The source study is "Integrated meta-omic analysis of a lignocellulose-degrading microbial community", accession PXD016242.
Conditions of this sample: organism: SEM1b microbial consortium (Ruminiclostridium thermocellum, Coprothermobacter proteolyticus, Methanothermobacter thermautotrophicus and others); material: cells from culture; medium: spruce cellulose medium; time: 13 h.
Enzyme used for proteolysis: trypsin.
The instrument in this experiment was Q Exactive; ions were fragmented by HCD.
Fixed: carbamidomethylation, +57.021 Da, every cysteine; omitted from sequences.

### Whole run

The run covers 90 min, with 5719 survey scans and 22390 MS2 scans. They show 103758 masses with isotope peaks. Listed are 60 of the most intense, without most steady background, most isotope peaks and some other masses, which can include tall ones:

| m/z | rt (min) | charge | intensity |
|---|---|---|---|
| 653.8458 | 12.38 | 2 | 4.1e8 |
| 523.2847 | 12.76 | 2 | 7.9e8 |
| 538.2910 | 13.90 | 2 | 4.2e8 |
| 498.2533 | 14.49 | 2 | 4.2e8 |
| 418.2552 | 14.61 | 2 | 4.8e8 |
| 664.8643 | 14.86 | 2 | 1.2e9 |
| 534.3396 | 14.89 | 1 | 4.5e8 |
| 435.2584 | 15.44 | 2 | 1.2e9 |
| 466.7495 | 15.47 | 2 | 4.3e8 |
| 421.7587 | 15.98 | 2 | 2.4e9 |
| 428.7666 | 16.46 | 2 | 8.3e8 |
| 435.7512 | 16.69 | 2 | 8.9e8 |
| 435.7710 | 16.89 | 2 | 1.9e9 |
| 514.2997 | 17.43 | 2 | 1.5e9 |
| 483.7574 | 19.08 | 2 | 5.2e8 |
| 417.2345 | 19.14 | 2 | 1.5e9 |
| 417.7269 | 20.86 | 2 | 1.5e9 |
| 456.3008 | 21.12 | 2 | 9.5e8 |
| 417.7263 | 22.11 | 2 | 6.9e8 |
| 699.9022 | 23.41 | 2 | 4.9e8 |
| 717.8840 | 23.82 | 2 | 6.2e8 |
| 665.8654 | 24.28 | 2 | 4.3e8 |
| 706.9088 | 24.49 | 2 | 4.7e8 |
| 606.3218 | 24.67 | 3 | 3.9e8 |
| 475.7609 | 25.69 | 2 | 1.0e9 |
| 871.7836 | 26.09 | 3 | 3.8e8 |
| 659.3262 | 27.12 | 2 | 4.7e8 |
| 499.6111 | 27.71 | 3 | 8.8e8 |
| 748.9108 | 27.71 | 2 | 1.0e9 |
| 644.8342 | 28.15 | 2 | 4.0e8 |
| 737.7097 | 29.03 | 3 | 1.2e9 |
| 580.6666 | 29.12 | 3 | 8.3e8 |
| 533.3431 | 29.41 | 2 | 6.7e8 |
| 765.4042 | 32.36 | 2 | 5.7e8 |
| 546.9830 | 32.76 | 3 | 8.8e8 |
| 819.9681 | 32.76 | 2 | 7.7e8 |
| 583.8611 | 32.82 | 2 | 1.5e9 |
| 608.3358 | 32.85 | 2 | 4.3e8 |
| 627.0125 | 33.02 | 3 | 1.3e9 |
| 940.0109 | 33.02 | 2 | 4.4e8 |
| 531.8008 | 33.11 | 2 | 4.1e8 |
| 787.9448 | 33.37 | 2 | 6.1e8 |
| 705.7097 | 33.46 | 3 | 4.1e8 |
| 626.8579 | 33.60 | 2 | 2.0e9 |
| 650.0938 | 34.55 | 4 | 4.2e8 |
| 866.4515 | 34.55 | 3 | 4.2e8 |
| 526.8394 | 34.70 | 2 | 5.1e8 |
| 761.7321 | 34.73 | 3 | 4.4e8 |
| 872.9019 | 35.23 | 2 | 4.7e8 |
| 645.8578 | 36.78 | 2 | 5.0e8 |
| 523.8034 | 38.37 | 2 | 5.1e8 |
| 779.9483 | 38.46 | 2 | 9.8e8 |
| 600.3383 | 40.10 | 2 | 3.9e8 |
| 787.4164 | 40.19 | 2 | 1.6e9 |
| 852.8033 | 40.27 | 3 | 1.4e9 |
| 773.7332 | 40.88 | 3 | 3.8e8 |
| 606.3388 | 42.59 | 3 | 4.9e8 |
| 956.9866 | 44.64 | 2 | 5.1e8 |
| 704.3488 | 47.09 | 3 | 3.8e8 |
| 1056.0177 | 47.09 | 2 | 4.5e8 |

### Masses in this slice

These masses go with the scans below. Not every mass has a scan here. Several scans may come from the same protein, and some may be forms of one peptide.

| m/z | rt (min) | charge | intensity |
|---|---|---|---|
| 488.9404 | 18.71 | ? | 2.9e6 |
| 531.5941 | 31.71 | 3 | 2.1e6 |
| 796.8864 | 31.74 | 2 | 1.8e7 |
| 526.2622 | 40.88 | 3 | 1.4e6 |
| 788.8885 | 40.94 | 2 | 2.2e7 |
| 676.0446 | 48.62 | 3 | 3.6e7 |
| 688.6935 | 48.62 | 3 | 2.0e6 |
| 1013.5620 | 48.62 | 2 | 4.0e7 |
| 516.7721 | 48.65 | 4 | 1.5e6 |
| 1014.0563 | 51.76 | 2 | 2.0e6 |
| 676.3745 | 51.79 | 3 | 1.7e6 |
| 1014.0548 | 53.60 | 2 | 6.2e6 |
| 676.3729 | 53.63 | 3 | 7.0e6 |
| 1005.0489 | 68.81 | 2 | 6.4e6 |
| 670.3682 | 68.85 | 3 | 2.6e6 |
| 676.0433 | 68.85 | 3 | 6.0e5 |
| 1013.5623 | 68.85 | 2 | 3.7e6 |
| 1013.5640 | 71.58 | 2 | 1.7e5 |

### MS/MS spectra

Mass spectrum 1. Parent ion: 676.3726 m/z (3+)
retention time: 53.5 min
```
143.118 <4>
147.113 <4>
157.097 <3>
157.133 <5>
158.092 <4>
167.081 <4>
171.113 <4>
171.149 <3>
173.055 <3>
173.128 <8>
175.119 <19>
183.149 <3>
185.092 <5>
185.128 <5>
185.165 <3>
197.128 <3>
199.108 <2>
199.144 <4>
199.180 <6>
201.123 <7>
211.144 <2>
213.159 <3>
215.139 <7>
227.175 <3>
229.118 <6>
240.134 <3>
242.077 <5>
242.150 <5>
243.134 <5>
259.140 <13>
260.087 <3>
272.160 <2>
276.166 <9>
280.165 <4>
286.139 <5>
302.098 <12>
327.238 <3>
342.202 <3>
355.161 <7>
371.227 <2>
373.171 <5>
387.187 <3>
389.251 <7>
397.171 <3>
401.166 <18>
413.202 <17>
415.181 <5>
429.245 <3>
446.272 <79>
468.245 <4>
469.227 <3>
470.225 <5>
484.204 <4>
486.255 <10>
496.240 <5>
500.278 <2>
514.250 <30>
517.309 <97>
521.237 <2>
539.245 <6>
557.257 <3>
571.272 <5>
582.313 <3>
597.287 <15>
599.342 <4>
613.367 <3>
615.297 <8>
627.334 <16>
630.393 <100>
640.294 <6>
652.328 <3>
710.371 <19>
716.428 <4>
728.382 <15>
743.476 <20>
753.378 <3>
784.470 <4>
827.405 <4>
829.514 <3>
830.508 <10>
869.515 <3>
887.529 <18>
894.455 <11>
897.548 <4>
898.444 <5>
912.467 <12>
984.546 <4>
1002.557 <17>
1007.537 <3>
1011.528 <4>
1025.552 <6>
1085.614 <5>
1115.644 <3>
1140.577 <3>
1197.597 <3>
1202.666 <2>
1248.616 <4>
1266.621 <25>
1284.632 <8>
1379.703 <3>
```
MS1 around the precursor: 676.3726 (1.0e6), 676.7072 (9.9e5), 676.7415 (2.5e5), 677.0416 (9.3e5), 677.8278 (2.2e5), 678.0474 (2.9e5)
Match: IN[Deamidated]GEVITPSLDGSILAGITR
Match confidence: near certain, 98%
From: Branched-chain-amino-acid aminotransferase (Cthe_0856, A3DDR1, Acetivibrio thermocellus)
Ion assignments: GI-CO internal = 143.118 | PS-CO internal = 157.097 | LA-CO internal = 157.133 | y1-NH3 = 158.092 | PS-H2O internal = 167.081 | GI internal = 171.113 | N[Deamidated]G internal = 173.055 | y1 = 175.119 | PS internal = 185.092 | LA internal = 185.128 | VI-CO internal = 185.165 | IT-H2O internal = 197.128 | TP internal = 199.108 | IL-CO internal = 199.180 | a2 = 201.123 | VI internal = 213.159 | IT internal = 215.139 | IL internal = 227.175 | b2 = 229.118 | DGS-H2O internal = 242.077 | LAG internal = 242.150 | y2-NH3 = 259.140 | DGS internal = 260.087 | GIT internal = 272.160 | y2 = 276.166 | b3 = 286.139 | N[Deamidated]GE internal = 302.098 | EVI internal = 342.202 | GSIL internal = 371.227 | SLDG internal = 373.171 | a4 = 387.187 | y3 = 389.251 | b4-H2O = 397.171 | N[Deamidated]GEV internal = 401.166 | PSLD internal = 413.202 | b4 = 415.181 | y4-NH3 = 429.245 | y4 = 446.272 | PSLDG internal = 470.225 | a5 = 486.255 | b5-H2O = 496.240 | y5-NH3 = 500.278 | b5 = 514.250 | y5 = 517.309 | PSLDGS internal = 557.257 | a6 = 599.342 | y6-NH3 = 613.367 | b6 = 627.334 | y6 = 630.393 | b7-H2O = 710.371 | b7 = 728.382 | y7 = 743.476 | y8 = 830.508 | y9-H2O = 869.515 | y9 = 887.529 | b9-H2O = 894.455 | b9 = 912.467 | y10-H2O = 984.546 | y10 = 1002.557 | b10-H2O = 1007.537 | b10 = 1025.552 | y11 = 1115.644 | b11 = 1140.577 | b12 = 1197.597 | y12 = 1202.666 | b13-H2O = 1266.621 | b13 = 1284.632 | b14-H2O = 1379.703

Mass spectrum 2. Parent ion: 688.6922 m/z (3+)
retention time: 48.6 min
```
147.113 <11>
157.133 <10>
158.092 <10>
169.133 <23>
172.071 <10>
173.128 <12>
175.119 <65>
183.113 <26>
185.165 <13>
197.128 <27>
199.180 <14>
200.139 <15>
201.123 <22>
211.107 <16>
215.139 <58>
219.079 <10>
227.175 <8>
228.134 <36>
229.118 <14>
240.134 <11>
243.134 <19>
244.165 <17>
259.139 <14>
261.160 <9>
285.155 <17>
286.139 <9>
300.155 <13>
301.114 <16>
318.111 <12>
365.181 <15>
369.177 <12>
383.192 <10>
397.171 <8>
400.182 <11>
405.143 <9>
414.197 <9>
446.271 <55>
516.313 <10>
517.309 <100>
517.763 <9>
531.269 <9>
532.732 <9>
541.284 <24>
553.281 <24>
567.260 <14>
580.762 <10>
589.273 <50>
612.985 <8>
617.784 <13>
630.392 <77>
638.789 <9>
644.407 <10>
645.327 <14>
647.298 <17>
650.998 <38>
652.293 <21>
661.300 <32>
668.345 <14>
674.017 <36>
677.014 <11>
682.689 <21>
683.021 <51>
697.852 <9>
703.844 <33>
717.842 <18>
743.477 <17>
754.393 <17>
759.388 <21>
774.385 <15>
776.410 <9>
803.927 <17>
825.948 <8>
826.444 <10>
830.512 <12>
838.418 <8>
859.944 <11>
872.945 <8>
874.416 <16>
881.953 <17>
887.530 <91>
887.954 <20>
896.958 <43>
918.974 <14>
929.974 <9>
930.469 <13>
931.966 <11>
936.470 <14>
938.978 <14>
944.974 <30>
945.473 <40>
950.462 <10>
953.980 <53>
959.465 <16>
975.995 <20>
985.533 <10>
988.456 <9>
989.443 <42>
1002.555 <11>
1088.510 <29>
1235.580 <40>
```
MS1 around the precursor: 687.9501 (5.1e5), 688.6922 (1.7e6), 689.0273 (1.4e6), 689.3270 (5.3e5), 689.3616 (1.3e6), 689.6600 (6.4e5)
Compared with scan 1, this peptide measures about 36.96 Da heavier. Shared peaks include that scan's y1, y4, y5, y6, y7, y8 and y9.
Match: INGEVITPSLDGSILAGITR, carrying a calcium ion in place of two protons (+37.947 Da) at an undetermined site
Match confidence: very likely, 90%
From: Branched-chain-amino-acid aminotransferase (Cthe_0856, A3DDR1, Acetivibrio thermocellus)
Ion assignments: y1-NH3 = 158.092 | y1 = 175.119 | a2 = 200.139 | b2-NH3 = 211.107 | b2 = 228.134 | y2-NH3 = 259.139 | b3 = 285.155 | GEV internal = 286.139 | NGE internal = 301.114 | b4-NH3 = 397.171 | NGEV internal = 400.182 | b4 = 414.197 | y4 = 446.271 | y5 = 517.309 | y18+++ = 612.985 | y6 = 630.392 | y19+++ = 650.998 | prec-H2O+++ = 682.689 | prec-NH3+++ = 683.021 | y7 = 743.477 | y15++ = 776.410 | y16++ = 825.948 | y16++ 13C = 826.444 | y8 = 830.512 | y17-NH3++ = 881.953 | y9 = 887.530 | y18++ = 918.974 | y19++ = 975.995

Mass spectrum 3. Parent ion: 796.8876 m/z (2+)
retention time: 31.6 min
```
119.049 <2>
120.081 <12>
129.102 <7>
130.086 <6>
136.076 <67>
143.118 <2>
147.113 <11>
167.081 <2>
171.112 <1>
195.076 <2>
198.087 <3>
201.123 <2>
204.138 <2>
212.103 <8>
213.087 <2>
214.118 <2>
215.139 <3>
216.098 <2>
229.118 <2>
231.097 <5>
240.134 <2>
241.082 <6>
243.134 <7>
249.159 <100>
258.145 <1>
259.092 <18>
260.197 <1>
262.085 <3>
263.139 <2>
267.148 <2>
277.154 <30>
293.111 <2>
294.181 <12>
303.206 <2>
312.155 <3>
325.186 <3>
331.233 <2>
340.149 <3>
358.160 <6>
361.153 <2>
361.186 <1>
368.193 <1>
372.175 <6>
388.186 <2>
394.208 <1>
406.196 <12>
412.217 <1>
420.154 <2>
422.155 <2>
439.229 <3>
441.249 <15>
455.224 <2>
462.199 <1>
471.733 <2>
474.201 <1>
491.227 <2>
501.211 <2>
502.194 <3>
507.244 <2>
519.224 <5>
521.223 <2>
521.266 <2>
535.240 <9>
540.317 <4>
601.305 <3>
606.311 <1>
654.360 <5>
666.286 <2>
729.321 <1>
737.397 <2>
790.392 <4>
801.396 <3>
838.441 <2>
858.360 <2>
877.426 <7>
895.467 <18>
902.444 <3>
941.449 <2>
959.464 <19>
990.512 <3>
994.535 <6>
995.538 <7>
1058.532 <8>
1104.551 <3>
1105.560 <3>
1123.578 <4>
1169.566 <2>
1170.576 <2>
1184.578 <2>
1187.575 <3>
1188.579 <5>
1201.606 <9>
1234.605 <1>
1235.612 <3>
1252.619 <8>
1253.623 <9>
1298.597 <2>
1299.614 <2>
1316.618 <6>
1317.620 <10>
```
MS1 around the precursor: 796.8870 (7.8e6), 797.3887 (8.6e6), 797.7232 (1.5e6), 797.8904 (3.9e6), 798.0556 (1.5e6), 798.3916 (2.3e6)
Match: YIEEVGTM[Oxidation]NVFFK
Match confidence: near certain, 99%
From: Branched-chain-amino-acid aminotransferase (Cthe_0856, A3DDR1, Acetivibrio thermocellus)
Ion assignments: imm F = 120.081 | y1-H2O = 129.102 | y1-NH3 = 130.086 | imm Y = 136.076 | y1 = 147.113 | EV-CO internal = 201.123 | NV internal = 214.118 | IE-CO internal = 215.139 | EV internal = 229.118 | EE-CO internal = 231.097 | VGT-H2O internal = 240.134 | EE-H2O internal = 241.082 | IE internal = 243.134 | a2 = 249.159 | VGT internal = 258.145 | EE internal = 259.092 | M[Oxidation]N internal = 262.085 | b2 = 277.154 | y2 = 294.181 | EEV-H2O internal = 340.149 | EEV internal = 358.160 | M[Oxidation]NV internal = 361.153 | NVF internal = 361.186 | IEE internal = 372.175 | b3-H2O = 388.186 | b3 = 406.196 | GTM[Oxidation]N internal = 420.154 | y3 = 441.249 | TM[Oxidation]NV internal = 462.199 | a4 = 507.244 | b4 = 535.240 | y4 = 540.317 | y5 = 654.360 | y6-CH4SO = 737.397 | y6 = 801.396 | y7-CH4SO = 838.441 | y8-CH4SO = 895.467 | y7 = 902.444 | y8-H2O = 941.449 | y8 = 959.464 | y9-CH4SO = 994.535 | y9-CH4SO 13C = 995.538 | y9 = 1058.532 | y10-CH4SO = 1123.578 | y10-H2O = 1169.566 | y10-H2O 13C = 1170.576 | y10 = 1187.575 | y11-CH4SO = 1252.619 | y11-CH4SO 13C = 1253.623 | y11-H2O = 1298.597 | y11 = 1316.618 | y11 13C = 1317.620

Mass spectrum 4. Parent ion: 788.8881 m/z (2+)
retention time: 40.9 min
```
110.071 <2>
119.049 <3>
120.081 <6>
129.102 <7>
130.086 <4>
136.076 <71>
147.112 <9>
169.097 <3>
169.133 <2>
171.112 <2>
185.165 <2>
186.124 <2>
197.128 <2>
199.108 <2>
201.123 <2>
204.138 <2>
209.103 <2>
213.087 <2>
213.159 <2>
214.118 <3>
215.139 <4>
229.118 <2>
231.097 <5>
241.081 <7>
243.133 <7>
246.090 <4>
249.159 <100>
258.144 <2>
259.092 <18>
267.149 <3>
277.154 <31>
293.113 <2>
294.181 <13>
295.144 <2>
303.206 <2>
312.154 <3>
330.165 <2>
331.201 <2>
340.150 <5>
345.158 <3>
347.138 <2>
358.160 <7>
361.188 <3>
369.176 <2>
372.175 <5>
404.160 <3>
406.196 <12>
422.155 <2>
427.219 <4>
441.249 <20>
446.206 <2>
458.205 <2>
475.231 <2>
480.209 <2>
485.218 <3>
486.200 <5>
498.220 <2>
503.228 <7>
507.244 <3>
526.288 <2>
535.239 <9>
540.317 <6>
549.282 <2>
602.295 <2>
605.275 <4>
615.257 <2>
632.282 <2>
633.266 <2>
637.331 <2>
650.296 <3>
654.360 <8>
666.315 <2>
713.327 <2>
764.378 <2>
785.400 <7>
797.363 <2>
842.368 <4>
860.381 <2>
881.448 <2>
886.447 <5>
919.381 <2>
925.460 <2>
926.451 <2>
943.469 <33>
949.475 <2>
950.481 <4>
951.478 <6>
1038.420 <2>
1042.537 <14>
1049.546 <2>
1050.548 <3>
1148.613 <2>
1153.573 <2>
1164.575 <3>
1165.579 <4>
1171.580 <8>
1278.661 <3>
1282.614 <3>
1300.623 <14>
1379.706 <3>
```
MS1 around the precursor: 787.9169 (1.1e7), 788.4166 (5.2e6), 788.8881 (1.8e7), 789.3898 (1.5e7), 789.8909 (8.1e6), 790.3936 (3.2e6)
Against scan 3, this peptide measures about 16.00 Da lighter. The peaks in common include scan 3's b2, b3, b4, y1, y2, y3, y4 and y5. Shifted by that mass: that scan's y6 to 785.400, y7 to 886.447, y8 to 943.469, y9 to 1042.537, y10 to 1171.580.
Match: YIEEVGTMNVFFK
Match confidence: near certain, 99%
From: Branched-chain-amino-acid aminotransferase (Cthe_0856, A3DDR1, Acetivibrio thermocellus)
Ion assignments: imm F = 120.081 | y1-H2O = 129.102 | y1-NH3 = 130.086 | imm Y = 136.076 | y1 = 147.112 | NV-CO internal = 186.124 | EV-CO internal = 201.123 | NV internal = 214.118 | IE-CO internal = 215.139 | EV internal = 229.118 | EE-CO internal = 231.097 | EE-H2O internal = 241.081 | IE internal = 243.133 | MN internal = 246.090 | a2 = 249.159 | VGT internal = 258.144 | EE internal = 259.092 | FF-CO internal = 267.149 | b2 = 277.154 | y2 = 294.181 | FF internal = 295.144 | EEV-H2O internal = 340.150 | MNV internal = 345.158 | TMN internal = 347.138 | EEV internal = 358.160 | NVF internal = 361.188 | IEE internal = 372.175 | GTMN internal = 404.160 | b3 = 406.196 | y3 = 441.249 | TMNV internal = 446.206 | a4 = 507.244 | b4 = 535.239 | y4 = 540.317 | y5-NH3 = 637.331 | y5 = 654.360 | y6 = 785.400 | y7 = 886.447 | y8-H2O = 925.460 | y8-NH3 = 926.451 | y8 = 943.469 | y9 = 1042.537 | y10-H2O = 1153.573 | y10 = 1171.580 | y11-H2O = 1282.614 | y11 = 1300.623

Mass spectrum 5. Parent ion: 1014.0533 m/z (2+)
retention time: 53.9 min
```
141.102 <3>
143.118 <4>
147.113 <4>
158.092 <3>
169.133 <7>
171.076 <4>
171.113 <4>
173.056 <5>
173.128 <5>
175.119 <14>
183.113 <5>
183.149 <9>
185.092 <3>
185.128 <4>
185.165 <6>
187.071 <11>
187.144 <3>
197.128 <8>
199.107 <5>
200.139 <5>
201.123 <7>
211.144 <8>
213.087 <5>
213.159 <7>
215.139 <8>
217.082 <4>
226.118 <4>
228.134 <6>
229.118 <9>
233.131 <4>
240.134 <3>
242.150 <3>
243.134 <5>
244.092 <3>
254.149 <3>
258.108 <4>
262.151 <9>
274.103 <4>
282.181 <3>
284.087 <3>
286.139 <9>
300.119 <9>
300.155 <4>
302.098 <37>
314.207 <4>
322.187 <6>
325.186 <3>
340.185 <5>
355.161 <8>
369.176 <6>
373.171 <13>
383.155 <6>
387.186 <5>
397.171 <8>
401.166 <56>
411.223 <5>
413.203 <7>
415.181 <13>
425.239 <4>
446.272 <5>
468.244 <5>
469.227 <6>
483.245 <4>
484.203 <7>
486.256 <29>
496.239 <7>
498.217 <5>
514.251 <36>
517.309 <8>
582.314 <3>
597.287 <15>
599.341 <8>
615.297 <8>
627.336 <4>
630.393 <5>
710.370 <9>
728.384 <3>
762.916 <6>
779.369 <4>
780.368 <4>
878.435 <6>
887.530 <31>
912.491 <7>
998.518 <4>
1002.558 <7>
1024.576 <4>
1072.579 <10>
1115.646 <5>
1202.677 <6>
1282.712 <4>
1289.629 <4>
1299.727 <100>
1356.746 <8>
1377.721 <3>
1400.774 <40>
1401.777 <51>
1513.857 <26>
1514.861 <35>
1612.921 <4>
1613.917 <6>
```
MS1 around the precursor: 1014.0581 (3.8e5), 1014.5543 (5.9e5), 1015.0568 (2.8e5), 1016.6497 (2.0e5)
The same neutral mass as scan 1, in a different charge state and at about the same time. Shared peaks include that scan's y1, y4, y5, y6, y9, y10, y11 and y12.
Match: IN[Deamidated]GEVITPSLDGSILAGITR
Match confidence: near certain, 98%
From: Branched-chain-amino-acid aminotransferase (Cthe_0856, A3DDR1, Acetivibrio thermocellus)
Ion assignments: y1-NH3 = 158.092 | y1 = 175.119 | a2 = 201.123 | b2 = 229.118 | LAG internal = 242.150 | N[Deamidated]GE-H2O internal = 284.087 | b3 = 286.139 | N[Deamidated]GE internal = 302.098 | VIT internal = 314.207 | SLDG internal = 373.171 | a4 = 387.186 | b4-H2O = 397.171 | N[Deamidated]GEV internal = 401.166 | PSLD internal = 413.203 | b4 = 415.181 | y4 = 446.272 | a5 = 486.256 | b5-H2O = 496.239 | b5 = 514.251 | y5 = 517.309 | a6 = 599.341 | b6 = 627.336 | y6 = 630.393 | b7-H2O = 710.370 | b7 = 728.384 | y9 = 887.530 | y10 = 1002.558 | y11 = 1115.646 | y12 = 1202.677 | y13 = 1299.727 | y14 = 1400.774 | y14 13C = 1401.777 | y15 = 1513.857 | y15 13C = 1514.861 | y16 = 1612.921 | y16 13C = 1613.917

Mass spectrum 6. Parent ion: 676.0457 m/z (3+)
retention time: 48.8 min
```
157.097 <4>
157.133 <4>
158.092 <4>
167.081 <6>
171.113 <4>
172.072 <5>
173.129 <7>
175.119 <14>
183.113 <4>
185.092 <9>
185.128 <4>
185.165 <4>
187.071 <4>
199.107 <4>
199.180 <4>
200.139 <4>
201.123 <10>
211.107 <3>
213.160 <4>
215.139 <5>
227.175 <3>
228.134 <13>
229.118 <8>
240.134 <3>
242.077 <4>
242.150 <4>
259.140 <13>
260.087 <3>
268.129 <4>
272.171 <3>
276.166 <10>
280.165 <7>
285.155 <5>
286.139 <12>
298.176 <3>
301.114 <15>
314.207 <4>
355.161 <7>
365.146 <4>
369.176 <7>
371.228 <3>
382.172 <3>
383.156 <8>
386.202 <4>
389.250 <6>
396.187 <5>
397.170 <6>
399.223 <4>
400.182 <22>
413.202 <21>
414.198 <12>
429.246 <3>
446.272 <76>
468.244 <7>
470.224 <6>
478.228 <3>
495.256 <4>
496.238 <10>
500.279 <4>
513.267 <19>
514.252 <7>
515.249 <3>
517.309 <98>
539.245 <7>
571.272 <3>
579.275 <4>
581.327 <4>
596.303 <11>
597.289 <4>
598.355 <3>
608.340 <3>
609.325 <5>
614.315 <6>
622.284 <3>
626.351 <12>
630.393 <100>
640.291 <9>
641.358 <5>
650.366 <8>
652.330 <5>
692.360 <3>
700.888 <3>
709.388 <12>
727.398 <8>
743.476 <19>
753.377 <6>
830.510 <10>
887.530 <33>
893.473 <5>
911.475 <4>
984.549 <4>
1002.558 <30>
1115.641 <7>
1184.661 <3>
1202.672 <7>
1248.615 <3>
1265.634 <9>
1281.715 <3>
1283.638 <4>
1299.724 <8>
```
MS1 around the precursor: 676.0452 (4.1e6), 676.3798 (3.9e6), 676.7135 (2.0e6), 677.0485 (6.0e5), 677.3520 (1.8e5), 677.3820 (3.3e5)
Compared with scan 5, the neutral mass is about 0.98 Da lighter. The peaks in common include that scan's y4, y5, y6, y9, y10, y11, y12 and y13. Moved by the same mass: that scan's b2 to 228.134, b3 to 285.155, b4 to 414.198, b5 to 513.267, b6 to 626.351.
Match: INGEVITPSLDGSILAGITR
Match confidence: near certain, 99%
From: Branched-chain-amino-acid aminotransferase (Cthe_0856, A3DDR1, Acetivibrio thermocellus)
Ion assignments: PS-CO internal = 157.097 | LA-CO internal = 157.133 | y1-NH3 = 158.092 | PS-H2O internal = 167.081 | GI internal = 171.113 | NG internal = 172.072 | SL-CO internal = 173.129 | y1 = 175.119 | SL-H2O internal = 183.113 | PS internal = 185.092 | LA internal = 185.128 | VI-CO internal = 185.165 | GE internal = 187.071 | TP internal = 199.107 | IL-CO internal = 199.180 | a2 = 200.139 | SL internal = 201.123 | b2-NH3 = 211.107 | VI internal = 213.160 | IT internal = 215.139 | IL internal = 227.175 | b2 = 228.134 | EV internal = 229.118 | DGS-H2O internal = 242.077 | LAG internal = 242.150 | y2-NH3 = 259.140 | DGS internal = 260.087 | b3-NH3 = 268.129 | y2 = 276.166 | PSL-H2O internal = 280.165 | b3 = 285.155 | GEV internal = 286.139 | PSL internal = 298.176 | NGE internal = 301.114 | VIT internal = 314.207 | GSIL internal = 371.228 | a4 = 386.202 | y3 = 389.250 | b4-H2O = 396.187 | b4-NH3 = 397.170 | GEVI internal = 399.223 | NGEV internal = 400.182 | PSLD internal = 413.202 | b4 = 414.198 | y4-NH3 = 429.246 | y4 = 446.272 | PSLDG internal = 470.224 | b5-H2O = 495.256 | b5-NH3 = 496.238 | y5-NH3 = 500.279 | b5 = 513.267 | y5 = 517.309 | y17+++ = 581.327 | a6 = 598.355 | b6-H2O = 608.340 | b6-NH3 = 609.325 | b6 = 626.351 | y6 = 630.393 | y13-H2O++ = 641.358 | y13++ = 650.366 | y14++ = 700.888 | b7-H2O = 709.388 | b7 = 727.398 | y7 = 743.476 | y8 = 830.510 | y9 = 887.530 | b9-H2O = 893.473 | b9 = 911.475 | y10-H2O = 984.549 | y10 = 1002.558 | y11 = 1115.641 | y12-H2O = 1184.661 | y12 = 1202.672 | b13-H2O = 1265.634 | y13-H2O = 1281.715 | b13 = 1283.638 | y13 = 1299.724

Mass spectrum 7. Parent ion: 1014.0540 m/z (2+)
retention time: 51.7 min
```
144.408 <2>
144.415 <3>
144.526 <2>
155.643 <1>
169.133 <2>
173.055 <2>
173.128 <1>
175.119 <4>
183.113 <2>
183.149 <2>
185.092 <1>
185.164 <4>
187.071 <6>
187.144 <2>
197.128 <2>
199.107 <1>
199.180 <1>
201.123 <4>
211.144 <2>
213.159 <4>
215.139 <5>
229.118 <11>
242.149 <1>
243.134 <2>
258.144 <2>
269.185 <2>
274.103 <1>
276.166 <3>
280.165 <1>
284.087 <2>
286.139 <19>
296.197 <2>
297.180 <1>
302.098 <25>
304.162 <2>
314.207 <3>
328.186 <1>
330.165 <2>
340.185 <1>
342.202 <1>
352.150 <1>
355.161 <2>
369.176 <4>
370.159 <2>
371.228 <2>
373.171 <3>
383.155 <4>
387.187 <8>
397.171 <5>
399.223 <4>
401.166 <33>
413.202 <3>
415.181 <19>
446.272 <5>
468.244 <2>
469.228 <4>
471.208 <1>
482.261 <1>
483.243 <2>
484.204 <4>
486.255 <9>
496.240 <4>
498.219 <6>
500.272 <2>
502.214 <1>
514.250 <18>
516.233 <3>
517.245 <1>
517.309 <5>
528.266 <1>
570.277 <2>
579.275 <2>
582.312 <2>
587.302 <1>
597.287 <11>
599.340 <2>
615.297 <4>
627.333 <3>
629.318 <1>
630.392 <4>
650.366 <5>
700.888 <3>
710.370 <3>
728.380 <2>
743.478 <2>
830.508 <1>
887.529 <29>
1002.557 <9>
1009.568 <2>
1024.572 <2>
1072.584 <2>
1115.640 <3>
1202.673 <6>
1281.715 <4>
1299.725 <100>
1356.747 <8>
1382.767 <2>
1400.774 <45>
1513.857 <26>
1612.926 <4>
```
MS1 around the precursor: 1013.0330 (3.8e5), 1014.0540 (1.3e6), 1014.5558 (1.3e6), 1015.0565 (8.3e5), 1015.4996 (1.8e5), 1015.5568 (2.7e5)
The same precursor as scan 5, but 2 min earlier. Recurring here: scan 5's y9, y10, y11, y12, y13, y14, y15 and y16.
Match: IN[Deamidated]GEVITPSLDGSILAGITR
Match confidence: near certain, 98%
From: Branched-chain-amino-acid aminotransferase (Cthe_0856, A3DDR1, Acetivibrio thermocellus)
Ion assignments: N[Deamidated]G internal = 173.055 | y1 = 175.119 | PS internal = 185.092 | VI-CO internal = 185.164 | GE internal = 187.071 | IT-CO internal = 187.144 | IT-H2O internal = 197.128 | TP internal = 199.107 | a2 = 201.123 | VI internal = 213.159 | IT internal = 215.139 | b2 = 229.118 | LAG internal = 242.149 | a3 = 258.144 | y2 = 276.166 | N[Deamidated]GE-H2O internal = 284.087 | b3 = 286.139 | VIT-H2O internal = 296.197 | N[Deamidated]GE internal = 302.098 | VIT internal = 314.207 | EVI internal = 342.202 | GSIL internal = 371.228 | SLDG internal = 373.171 | a4 = 387.187 | b4-H2O = 397.171 | GEVI internal = 399.223 | N[Deamidated]GEV internal = 401.166 | PSLD internal = 413.202 | b4 = 415.181 | y4 = 446.272 | a5 = 486.255 | b5-H2O = 496.240 | b5 = 514.250 | y5 = 517.309 | a6 = 599.340 | b6 = 627.333 | y6 = 630.392 | y13++ = 650.366 | y14++ = 700.888 | b7-H2O = 710.370 | b7 = 728.380 | y7 = 743.478 | y8 = 830.508 | y9 = 887.529 | y10 = 1002.557 | y11 = 1115.640 | y12 = 1202.673 | y13-H2O = 1281.715 | y13 = 1299.725 | y14-H2O = 1382.767 | y14 = 1400.774 | y15 = 1513.857 | y16 = 1612.926

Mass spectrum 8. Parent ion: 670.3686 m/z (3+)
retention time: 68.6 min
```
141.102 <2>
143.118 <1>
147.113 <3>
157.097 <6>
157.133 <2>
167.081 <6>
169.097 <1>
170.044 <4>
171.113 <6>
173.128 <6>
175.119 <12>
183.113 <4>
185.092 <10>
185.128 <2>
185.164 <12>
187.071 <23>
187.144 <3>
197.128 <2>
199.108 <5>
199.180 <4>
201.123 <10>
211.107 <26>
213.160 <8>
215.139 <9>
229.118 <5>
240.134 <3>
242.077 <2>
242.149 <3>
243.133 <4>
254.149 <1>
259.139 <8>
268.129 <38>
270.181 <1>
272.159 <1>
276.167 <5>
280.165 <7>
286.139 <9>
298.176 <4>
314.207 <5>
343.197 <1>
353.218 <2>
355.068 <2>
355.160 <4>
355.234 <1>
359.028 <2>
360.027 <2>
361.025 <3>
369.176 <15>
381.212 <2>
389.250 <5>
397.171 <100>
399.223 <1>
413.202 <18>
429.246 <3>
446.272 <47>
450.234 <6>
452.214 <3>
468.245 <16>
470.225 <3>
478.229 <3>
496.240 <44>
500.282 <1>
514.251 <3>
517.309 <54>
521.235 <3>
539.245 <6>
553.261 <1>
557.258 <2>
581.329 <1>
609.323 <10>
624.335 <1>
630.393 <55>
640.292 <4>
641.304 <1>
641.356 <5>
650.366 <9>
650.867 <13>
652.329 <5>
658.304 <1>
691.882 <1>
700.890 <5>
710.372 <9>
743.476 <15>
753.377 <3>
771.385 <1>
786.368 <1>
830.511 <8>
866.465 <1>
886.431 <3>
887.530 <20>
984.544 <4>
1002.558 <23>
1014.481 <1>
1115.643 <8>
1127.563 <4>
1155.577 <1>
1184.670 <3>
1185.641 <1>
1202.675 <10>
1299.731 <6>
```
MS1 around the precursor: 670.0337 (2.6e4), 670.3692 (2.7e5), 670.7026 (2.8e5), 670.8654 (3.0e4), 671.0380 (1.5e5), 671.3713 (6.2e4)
Against scan 6, this peptide measures about 17.03 Da lighter. Shared peaks include that scan's y8, y9, y10, y11, y12, y13, y13++ and y14++. Moved by the same mass: scan 6's b2 to 211.107, b3 to 268.129, b4 to 397.171, b5 to 496.240, b6 to 609.323.
Match: IN[Ammonia-loss]GEVITPSLDGSILAGITR
Match confidence: likely, 75%
From: Branched-chain-amino-acid aminotransferase (Cthe_0856, A3DDR1, Acetivibrio thermocellus), if the peptide is right
Ion assignments: GI-CO internal = 143.118 | PS-CO internal = 157.097 | LA-CO internal = 157.133 | PS-H2O internal = 167.081 | GI internal = 171.113 | SL-CO internal = 173.128 | y1 = 175.119 | a2 = 183.113 | PS internal = 185.092 | LA internal = 185.128 | VI-CO internal = 185.164 | GE internal = 187.071 | IT-CO internal = 187.144 | IT-H2O internal = 197.128 | TP internal = 199.108 | SL internal = 201.123 | b2 = 211.107 | VI internal = 213.160 | IT internal = 215.139 | EV internal = 229.118 | a3 = 240.134 | LAG internal = 242.149 | GIT-H2O internal = 254.149 | y2-NH3 = 259.139 | b3 = 268.129 | GIT internal = 272.159 | y2 = 276.167 | PSL-H2O internal = 280.165 | GEV internal = 286.139 | PSL internal = 298.176 | VIT internal = 314.207 | AGIT internal = 343.197 | ILAG internal = 355.234 | a4 = 369.176 | y3 = 389.250 | b4 = 397.171 | GEVI internal = 399.223 | PSLD internal = 413.202 | y4-NH3 = 429.246 | y4 = 446.272 | a5 = 468.245 | PSLDG internal = 470.225 | b5-H2O = 478.229 | b5 = 496.240 | y5-NH3 = 500.282 | y5 = 517.309 | PSLDGS internal = 557.258 | a6 = 581.329 | b6 = 609.323 | y6 = 630.393 | y13-H2O++ = 641.356 | y13++ = 650.366 | y13++ 13C = 650.867 | y14-H2O++ = 691.882 | y14++ = 700.890 | b7 = 710.372 | y7 = 743.476 | y8 = 830.511 | y9 = 887.530 | y10-H2O = 984.544 | y10 = 1002.558 | y11 = 1115.643 | y12-H2O = 1184.670 | y12-NH3 = 1185.641 | y12 = 1202.675 | y13 = 1299.731

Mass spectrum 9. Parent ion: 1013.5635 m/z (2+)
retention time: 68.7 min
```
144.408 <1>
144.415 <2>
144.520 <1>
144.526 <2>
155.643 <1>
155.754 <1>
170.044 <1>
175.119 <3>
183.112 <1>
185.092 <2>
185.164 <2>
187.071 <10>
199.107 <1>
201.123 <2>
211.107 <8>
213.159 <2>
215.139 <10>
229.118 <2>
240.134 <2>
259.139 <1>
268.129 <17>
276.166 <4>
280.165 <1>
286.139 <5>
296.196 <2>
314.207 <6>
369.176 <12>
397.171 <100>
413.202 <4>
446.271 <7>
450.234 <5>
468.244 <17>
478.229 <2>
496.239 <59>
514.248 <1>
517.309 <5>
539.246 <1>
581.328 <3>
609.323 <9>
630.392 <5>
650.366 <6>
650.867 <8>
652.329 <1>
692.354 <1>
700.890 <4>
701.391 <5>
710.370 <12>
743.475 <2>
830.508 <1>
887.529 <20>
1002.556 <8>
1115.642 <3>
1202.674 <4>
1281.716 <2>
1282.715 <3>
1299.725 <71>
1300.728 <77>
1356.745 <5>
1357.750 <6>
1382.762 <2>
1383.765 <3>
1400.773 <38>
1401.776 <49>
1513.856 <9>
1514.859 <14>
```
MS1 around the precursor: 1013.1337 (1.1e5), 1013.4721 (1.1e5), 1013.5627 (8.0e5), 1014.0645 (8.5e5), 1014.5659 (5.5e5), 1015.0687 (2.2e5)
The same neutral mass as scan 6, at another charge, but 20 min later. Shared peaks include scan 6's y8, y9, y10, y11, y12, y13, y13++ and y14++.
Match: INGEVITPSLDGSILAGITR
Match confidence: near certain, 99%
From: Branched-chain-amino-acid aminotransferase (Cthe_0856, A3DDR1, Acetivibrio thermocellus)
Ion assignments: y1 = 175.119 | SL-H2O internal = 183.112 | PS internal = 185.092 | VI-CO internal = 185.164 | GE internal = 187.071 | TP internal = 199.107 | SL internal = 201.123 | b2-NH3 = 211.107 | VI internal = 213.159 | IT internal = 215.139 | EV internal = 229.118 | y2-NH3 = 259.139 | b3-NH3 = 268.129 | y2 = 276.166 | GEV internal = 286.139 | VIT-H2O internal = 296.196 | VIT internal = 314.207 | b4-NH3 = 397.171 | PSLD internal = 413.202 | y4 = 446.271 | b5-NH3 = 496.239 | y5 = 517.309 | b6-NH3 = 609.323 | y6 = 630.392 | y13++ = 650.366 | y13++ 13C = 650.867 | y14++ = 700.890 | y14++ 13C = 701.391 | b7-NH3 = 710.370 | y7 = 743.475 | y8 = 830.508 | y9 = 887.529 | y10 = 1002.556 | y11 = 1115.642 | y12 = 1202.674 | y13-H2O = 1281.716 | y13-H2O 13C = 1282.715 | y13 = 1299.725 | y13 13C = 1300.728 | y14-H2O = 1382.762 | y14-H2O 13C = 1383.765 | y14 = 1400.773 | y14 13C = 1401.776 | y15 = 1513.856 | y15 13C = 1514.859

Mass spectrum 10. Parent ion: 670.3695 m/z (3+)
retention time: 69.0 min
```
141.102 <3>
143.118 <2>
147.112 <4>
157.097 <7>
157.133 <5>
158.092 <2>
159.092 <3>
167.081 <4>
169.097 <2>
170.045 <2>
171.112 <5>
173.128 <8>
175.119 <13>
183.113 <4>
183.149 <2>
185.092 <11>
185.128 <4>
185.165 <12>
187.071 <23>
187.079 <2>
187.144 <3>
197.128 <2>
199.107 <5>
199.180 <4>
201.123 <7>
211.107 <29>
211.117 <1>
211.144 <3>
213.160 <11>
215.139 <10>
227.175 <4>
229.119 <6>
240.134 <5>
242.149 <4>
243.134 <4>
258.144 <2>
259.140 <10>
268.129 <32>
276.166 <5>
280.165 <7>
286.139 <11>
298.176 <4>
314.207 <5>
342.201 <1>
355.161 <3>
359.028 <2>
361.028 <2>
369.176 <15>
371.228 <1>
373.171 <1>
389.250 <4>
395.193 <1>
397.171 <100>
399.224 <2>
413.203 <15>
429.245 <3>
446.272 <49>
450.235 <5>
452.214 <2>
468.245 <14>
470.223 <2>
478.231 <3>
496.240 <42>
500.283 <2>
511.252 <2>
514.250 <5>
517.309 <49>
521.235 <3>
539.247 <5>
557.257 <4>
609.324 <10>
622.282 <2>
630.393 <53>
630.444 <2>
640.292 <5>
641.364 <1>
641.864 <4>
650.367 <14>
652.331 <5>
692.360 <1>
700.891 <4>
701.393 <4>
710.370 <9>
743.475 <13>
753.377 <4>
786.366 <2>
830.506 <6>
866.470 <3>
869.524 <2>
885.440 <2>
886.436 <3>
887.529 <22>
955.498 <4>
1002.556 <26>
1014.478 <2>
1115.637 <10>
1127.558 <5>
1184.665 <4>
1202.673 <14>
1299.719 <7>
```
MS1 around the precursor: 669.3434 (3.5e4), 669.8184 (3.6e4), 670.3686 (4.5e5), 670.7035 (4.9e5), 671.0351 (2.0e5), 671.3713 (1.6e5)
Compared with scan 9, this peptide measures about 17.03 Da lighter. Recurring here: scan 9's y8, y9, y10, y11, y12, y13, y13++ and y14++.
Match: IN[Ammonia-loss]GEVITPSLDGSILAGITR
Match confidence: likely, 75%
From: Branched-chain-amino-acid aminotransferase (Cthe_0856, A3DDR1, Acetivibrio thermocellus), if the peptide is right
Ion assignments: GI-CO internal = 143.118 | PS-CO internal = 157.097 | LA-CO internal = 157.133 | y1-NH3 = 158.092 | PS-H2O internal = 167.081 | GI internal = 171.112 | SL-CO internal = 173.128 | y1 = 175.119 | a2 = 183.113 | PS internal = 185.092 | LA internal = 185.128 | VI-CO internal = 185.165 | GE internal = 187.071 | IT-CO internal = 187.144 | IT-H2O internal = 197.128 | TP internal = 199.107 | IL-CO internal = 199.180 | SL internal = 201.123 | b2 = 211.107 | VI internal = 213.160 | IT internal = 215.139 | IL internal = 227.175 | EV internal = 229.119 | a3 = 240.134 | LAG internal = 242.149 | GSI internal = 258.144 | y2-NH3 = 259.140 | b3 = 268.129 | y2 = 276.166 | PSL-H2O internal = 280.165 | GEV internal = 286.139 | PSL internal = 298.176 | VIT internal = 314.207 | EVI internal = 342.201 | a4 = 369.176 | GSIL internal = 371.228 | SLDG internal = 373.171 | y3 = 389.250 | b4 = 397.171 | GEVI internal = 399.224 | PSLD internal = 413.203 | y4-NH3 = 429.245 | y4 = 446.272 | a5 = 468.245 | PSLDG internal = 470.223 | b5-H2O = 478.231 | b5 = 496.240 | y5-NH3 = 500.283 | y5 = 517.309 | PSLDGS internal = 557.257 | b6 = 609.324 | y6 = 630.393 | y13-H2O++ = 641.364 | y13++ = 650.367 | b7-H2O = 692.360 | y14++ = 700.891 | y14++ 13C = 701.393 | b7 = 710.370 | y7 = 743.475 | y8 = 830.506 | y9-H2O = 869.524 | y9 = 887.529 | y10 = 1002.556 | y11 = 1115.637 | y12-H2O = 1184.665 | y12 = 1202.673 | y13 = 1299.719

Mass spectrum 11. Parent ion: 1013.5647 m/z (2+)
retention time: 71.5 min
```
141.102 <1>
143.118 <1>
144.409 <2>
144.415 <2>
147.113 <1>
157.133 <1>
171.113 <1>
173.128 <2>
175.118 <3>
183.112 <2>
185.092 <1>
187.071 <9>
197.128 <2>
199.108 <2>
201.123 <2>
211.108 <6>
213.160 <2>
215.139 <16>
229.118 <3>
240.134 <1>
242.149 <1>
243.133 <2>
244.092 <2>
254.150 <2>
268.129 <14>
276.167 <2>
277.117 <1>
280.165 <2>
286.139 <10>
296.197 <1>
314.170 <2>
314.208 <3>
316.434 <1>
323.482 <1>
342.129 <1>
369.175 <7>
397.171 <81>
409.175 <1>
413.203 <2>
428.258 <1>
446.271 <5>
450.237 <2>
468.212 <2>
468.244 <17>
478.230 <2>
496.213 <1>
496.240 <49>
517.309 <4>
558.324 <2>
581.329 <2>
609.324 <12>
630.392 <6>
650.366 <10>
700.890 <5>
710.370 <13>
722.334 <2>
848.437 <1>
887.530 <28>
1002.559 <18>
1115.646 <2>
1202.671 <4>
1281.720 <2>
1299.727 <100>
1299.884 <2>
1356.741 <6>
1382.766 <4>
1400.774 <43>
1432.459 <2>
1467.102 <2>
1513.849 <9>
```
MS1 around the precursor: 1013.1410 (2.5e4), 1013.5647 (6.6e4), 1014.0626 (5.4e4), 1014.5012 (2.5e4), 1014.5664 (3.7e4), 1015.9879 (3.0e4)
Same neutral mass as scan 6, in a different charge state, but 23 min later. Recurring here: that scan's y6, y9, y10, y11, y12, y13, y13++ and y14++.
Match: INGEVITPSLDGSILAGITR
Match confidence: near certain, 98%
From: Branched-chain-amino-acid aminotransferase (Cthe_0856, A3DDR1, Acetivibrio thermocellus)
Ion assignments: GI-CO internal = 143.118 | GI internal = 171.113 | SL-CO internal = 173.128 | y1 = 175.118 | SL-H2O internal = 183.112 | PS internal = 185.092 | GE internal = 187.071 | IT-H2O internal = 197.128 | TP internal = 199.108 | SL internal = 201.123 | b2-NH3 = 211.108 | VI internal = 213.160 | IT internal = 215.139 | EV internal = 229.118 | LAG internal = 242.149 | b3-NH3 = 268.129 | y2 = 276.167 | GEV internal = 286.139 | VIT-H2O internal = 296.197 | VIT internal = 314.208 | b4-NH3 = 397.171 | PSLD internal = 413.203 | y4-H2O = 428.258 | y4 = 446.271 | b5-NH3 = 496.240 | y5 = 517.309 | y11++ = 558.324 | b6-NH3 = 609.324 | y6 = 630.392 | y13++ = 650.366 | y14++ = 700.890 | b7-NH3 = 710.370 | y9 = 887.530 | y10 = 1002.559 | y11 = 1115.646 | y12 = 1202.671 | y13-H2O = 1281.720 | y13 = 1299.727 | y14-H2O = 1382.766 | y14 = 1400.774 | y15 = 1513.849

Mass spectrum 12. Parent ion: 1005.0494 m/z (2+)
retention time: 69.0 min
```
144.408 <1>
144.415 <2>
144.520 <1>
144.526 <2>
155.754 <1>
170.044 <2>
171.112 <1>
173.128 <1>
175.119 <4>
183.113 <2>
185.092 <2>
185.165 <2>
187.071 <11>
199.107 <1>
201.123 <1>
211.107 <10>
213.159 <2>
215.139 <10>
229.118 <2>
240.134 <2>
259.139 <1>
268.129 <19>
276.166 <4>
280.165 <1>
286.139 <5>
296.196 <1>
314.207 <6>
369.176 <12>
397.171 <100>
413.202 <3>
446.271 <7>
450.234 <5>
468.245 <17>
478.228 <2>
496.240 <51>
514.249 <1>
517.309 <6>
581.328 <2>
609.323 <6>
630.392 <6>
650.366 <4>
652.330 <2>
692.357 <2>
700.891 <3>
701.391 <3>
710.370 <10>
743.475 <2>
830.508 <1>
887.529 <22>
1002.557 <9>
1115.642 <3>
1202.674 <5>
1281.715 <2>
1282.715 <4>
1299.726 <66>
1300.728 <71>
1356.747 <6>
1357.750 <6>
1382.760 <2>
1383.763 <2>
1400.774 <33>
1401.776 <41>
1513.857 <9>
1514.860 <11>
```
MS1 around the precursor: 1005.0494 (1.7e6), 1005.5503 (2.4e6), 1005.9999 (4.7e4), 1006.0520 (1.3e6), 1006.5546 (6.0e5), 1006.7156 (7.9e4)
Relative to scan 9, this peptide measures about 17.03 Da lighter. Shared peaks include that scan's y10, y11, y12, y13, y13++, y14, y14++ and y15.
Match: IN[Ammonia-loss]GEVITPSLDGSILAGITR
Match confidence: likely, 75%
From: Branched-chain-amino-acid aminotransferase (Cthe_0856, A3DDR1, Acetivibrio thermocellus), if the peptide is right
Ion assignments: GI internal = 171.112 | SL-CO internal = 173.128 | y1 = 175.119 | a2 = 183.113 | PS internal = 185.092 | VI-CO internal = 185.165 | GE internal = 187.071 | TP internal = 199.107 | SL internal = 201.123 | b2 = 211.107 | VI internal = 213.159 | IT internal = 215.139 | EV internal = 229.118 | a3 = 240.134 | y2-NH3 = 259.139 | b3 = 268.129 | y2 = 276.166 | GEV internal = 286.139 | VIT-H2O internal = 296.196 | VIT internal = 314.207 | a4 = 369.176 | b4 = 397.171 | PSLD internal = 413.202 | y4 = 446.271 | a5 = 468.245 | b5-H2O = 478.228 | b5 = 496.240 | y5 = 517.309 | a6 = 581.328 | b6 = 609.323 | y6 = 630.392 | y13++ = 650.366 | b7-H2O = 692.357 | y14++ = 700.891 | y14++ 13C = 701.391 | b7 = 710.370 | y7 = 743.475 | y8 = 830.508 | y9 = 887.529 | y10 = 1002.557 | y11 = 1115.642 | y12 = 1202.674 | y13-H2O = 1281.715 | y13-H2O 13C = 1282.715 | y13 = 1299.726 | y13 13C = 1300.728 | y14-H2O = 1382.760 | y14-H2O 13C = 1383.763 | y14 = 1400.774 | y14 13C = 1401.776 | y15 = 1513.857 | y15 13C = 1514.860

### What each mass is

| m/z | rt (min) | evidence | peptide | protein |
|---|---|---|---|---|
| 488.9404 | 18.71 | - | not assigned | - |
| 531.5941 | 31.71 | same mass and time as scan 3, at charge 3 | YIEEVGTM[Oxidation]NVFFK | Branched-chain-amino-acid aminotransferase (A3DDR1) |
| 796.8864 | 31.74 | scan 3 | YIEEVGTM[Oxidation]NVFFK | Branched-chain-amino-acid aminotransferase (A3DDR1) |
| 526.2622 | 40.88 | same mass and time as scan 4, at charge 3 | YIEEVGTMNVFFK | Branched-chain-amino-acid aminotransferase (A3DDR1) |
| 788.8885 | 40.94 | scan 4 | YIEEVGTMNVFFK | Branched-chain-amino-acid aminotransferase (A3DDR1) |
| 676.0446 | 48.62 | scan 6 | INGEVITPSLDGSILAGITR | Branched-chain-amino-acid aminotransferase (A3DDR1) |
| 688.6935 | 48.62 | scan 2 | INGEVITPSLDGSILAGITR plus a calcium ion in place of two protons (+37.947 Da), site not determined | Branched-chain-amino-acid aminotransferase (A3DDR1) |
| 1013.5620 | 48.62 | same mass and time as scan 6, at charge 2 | INGEVITPSLDGSILAGITR | Branched-chain-amino-acid aminotransferase (A3DDR1) |
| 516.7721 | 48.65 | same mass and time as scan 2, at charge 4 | INGEVITPSLDGSILAGITR with a calcium ion in place of two protons (+37.947 Da) (unlocalised) | Branched-chain-amino-acid aminotransferase (A3DDR1) |
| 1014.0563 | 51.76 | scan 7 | IN[Deamidated]GEVITPSLDGSILAGITR | Branched-chain-amino-acid aminotransferase (A3DDR1) |
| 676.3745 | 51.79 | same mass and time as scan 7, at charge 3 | IN[Deamidated]GEVITPSLDGSILAGITR | Branched-chain-amino-acid aminotransferase (A3DDR1) |
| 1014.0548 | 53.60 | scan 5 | IN[Deamidated]GEVITPSLDGSILAGITR | Branched-chain-amino-acid aminotransferase (A3DDR1) |
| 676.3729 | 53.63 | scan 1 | IN[Deamidated]GEVITPSLDGSILAGITR | Branched-chain-amino-acid aminotransferase (A3DDR1) |
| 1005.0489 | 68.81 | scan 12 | IN[Ammonia-loss]GEVITPSLDGSILAGITR (uncertain) | Branched-chain-amino-acid aminotransferase (A3DDR1), if the peptide is right |
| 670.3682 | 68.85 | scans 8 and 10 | IN[Ammonia-loss]GEVITPSLDGSILAGITR (uncertain) | Branched-chain-amino-acid aminotransferase (A3DDR1), if the peptide is right |
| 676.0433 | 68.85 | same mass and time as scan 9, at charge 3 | INGEVITPSLDGSILAGITR | Branched-chain-amino-acid aminotransferase (A3DDR1) |
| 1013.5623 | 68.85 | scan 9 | INGEVITPSLDGSILAGITR | Branched-chain-amino-acid aminotransferase (A3DDR1) |
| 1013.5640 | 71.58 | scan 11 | INGEVITPSLDGSILAGITR | Branched-chain-amino-acid aminotransferase (A3DDR1) |

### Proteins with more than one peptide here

- Scans 1, 2, 3, 4, 5, 6, 7, 9 and 11: 2 peptides of Branched-chain-amino-acid aminotransferase (Cthe_0856, A3DDR1, Acetivibrio thermocellus). These scans cover residues 229-261 of its 356 residues. Scans 8, 10 and 12 may belong here too.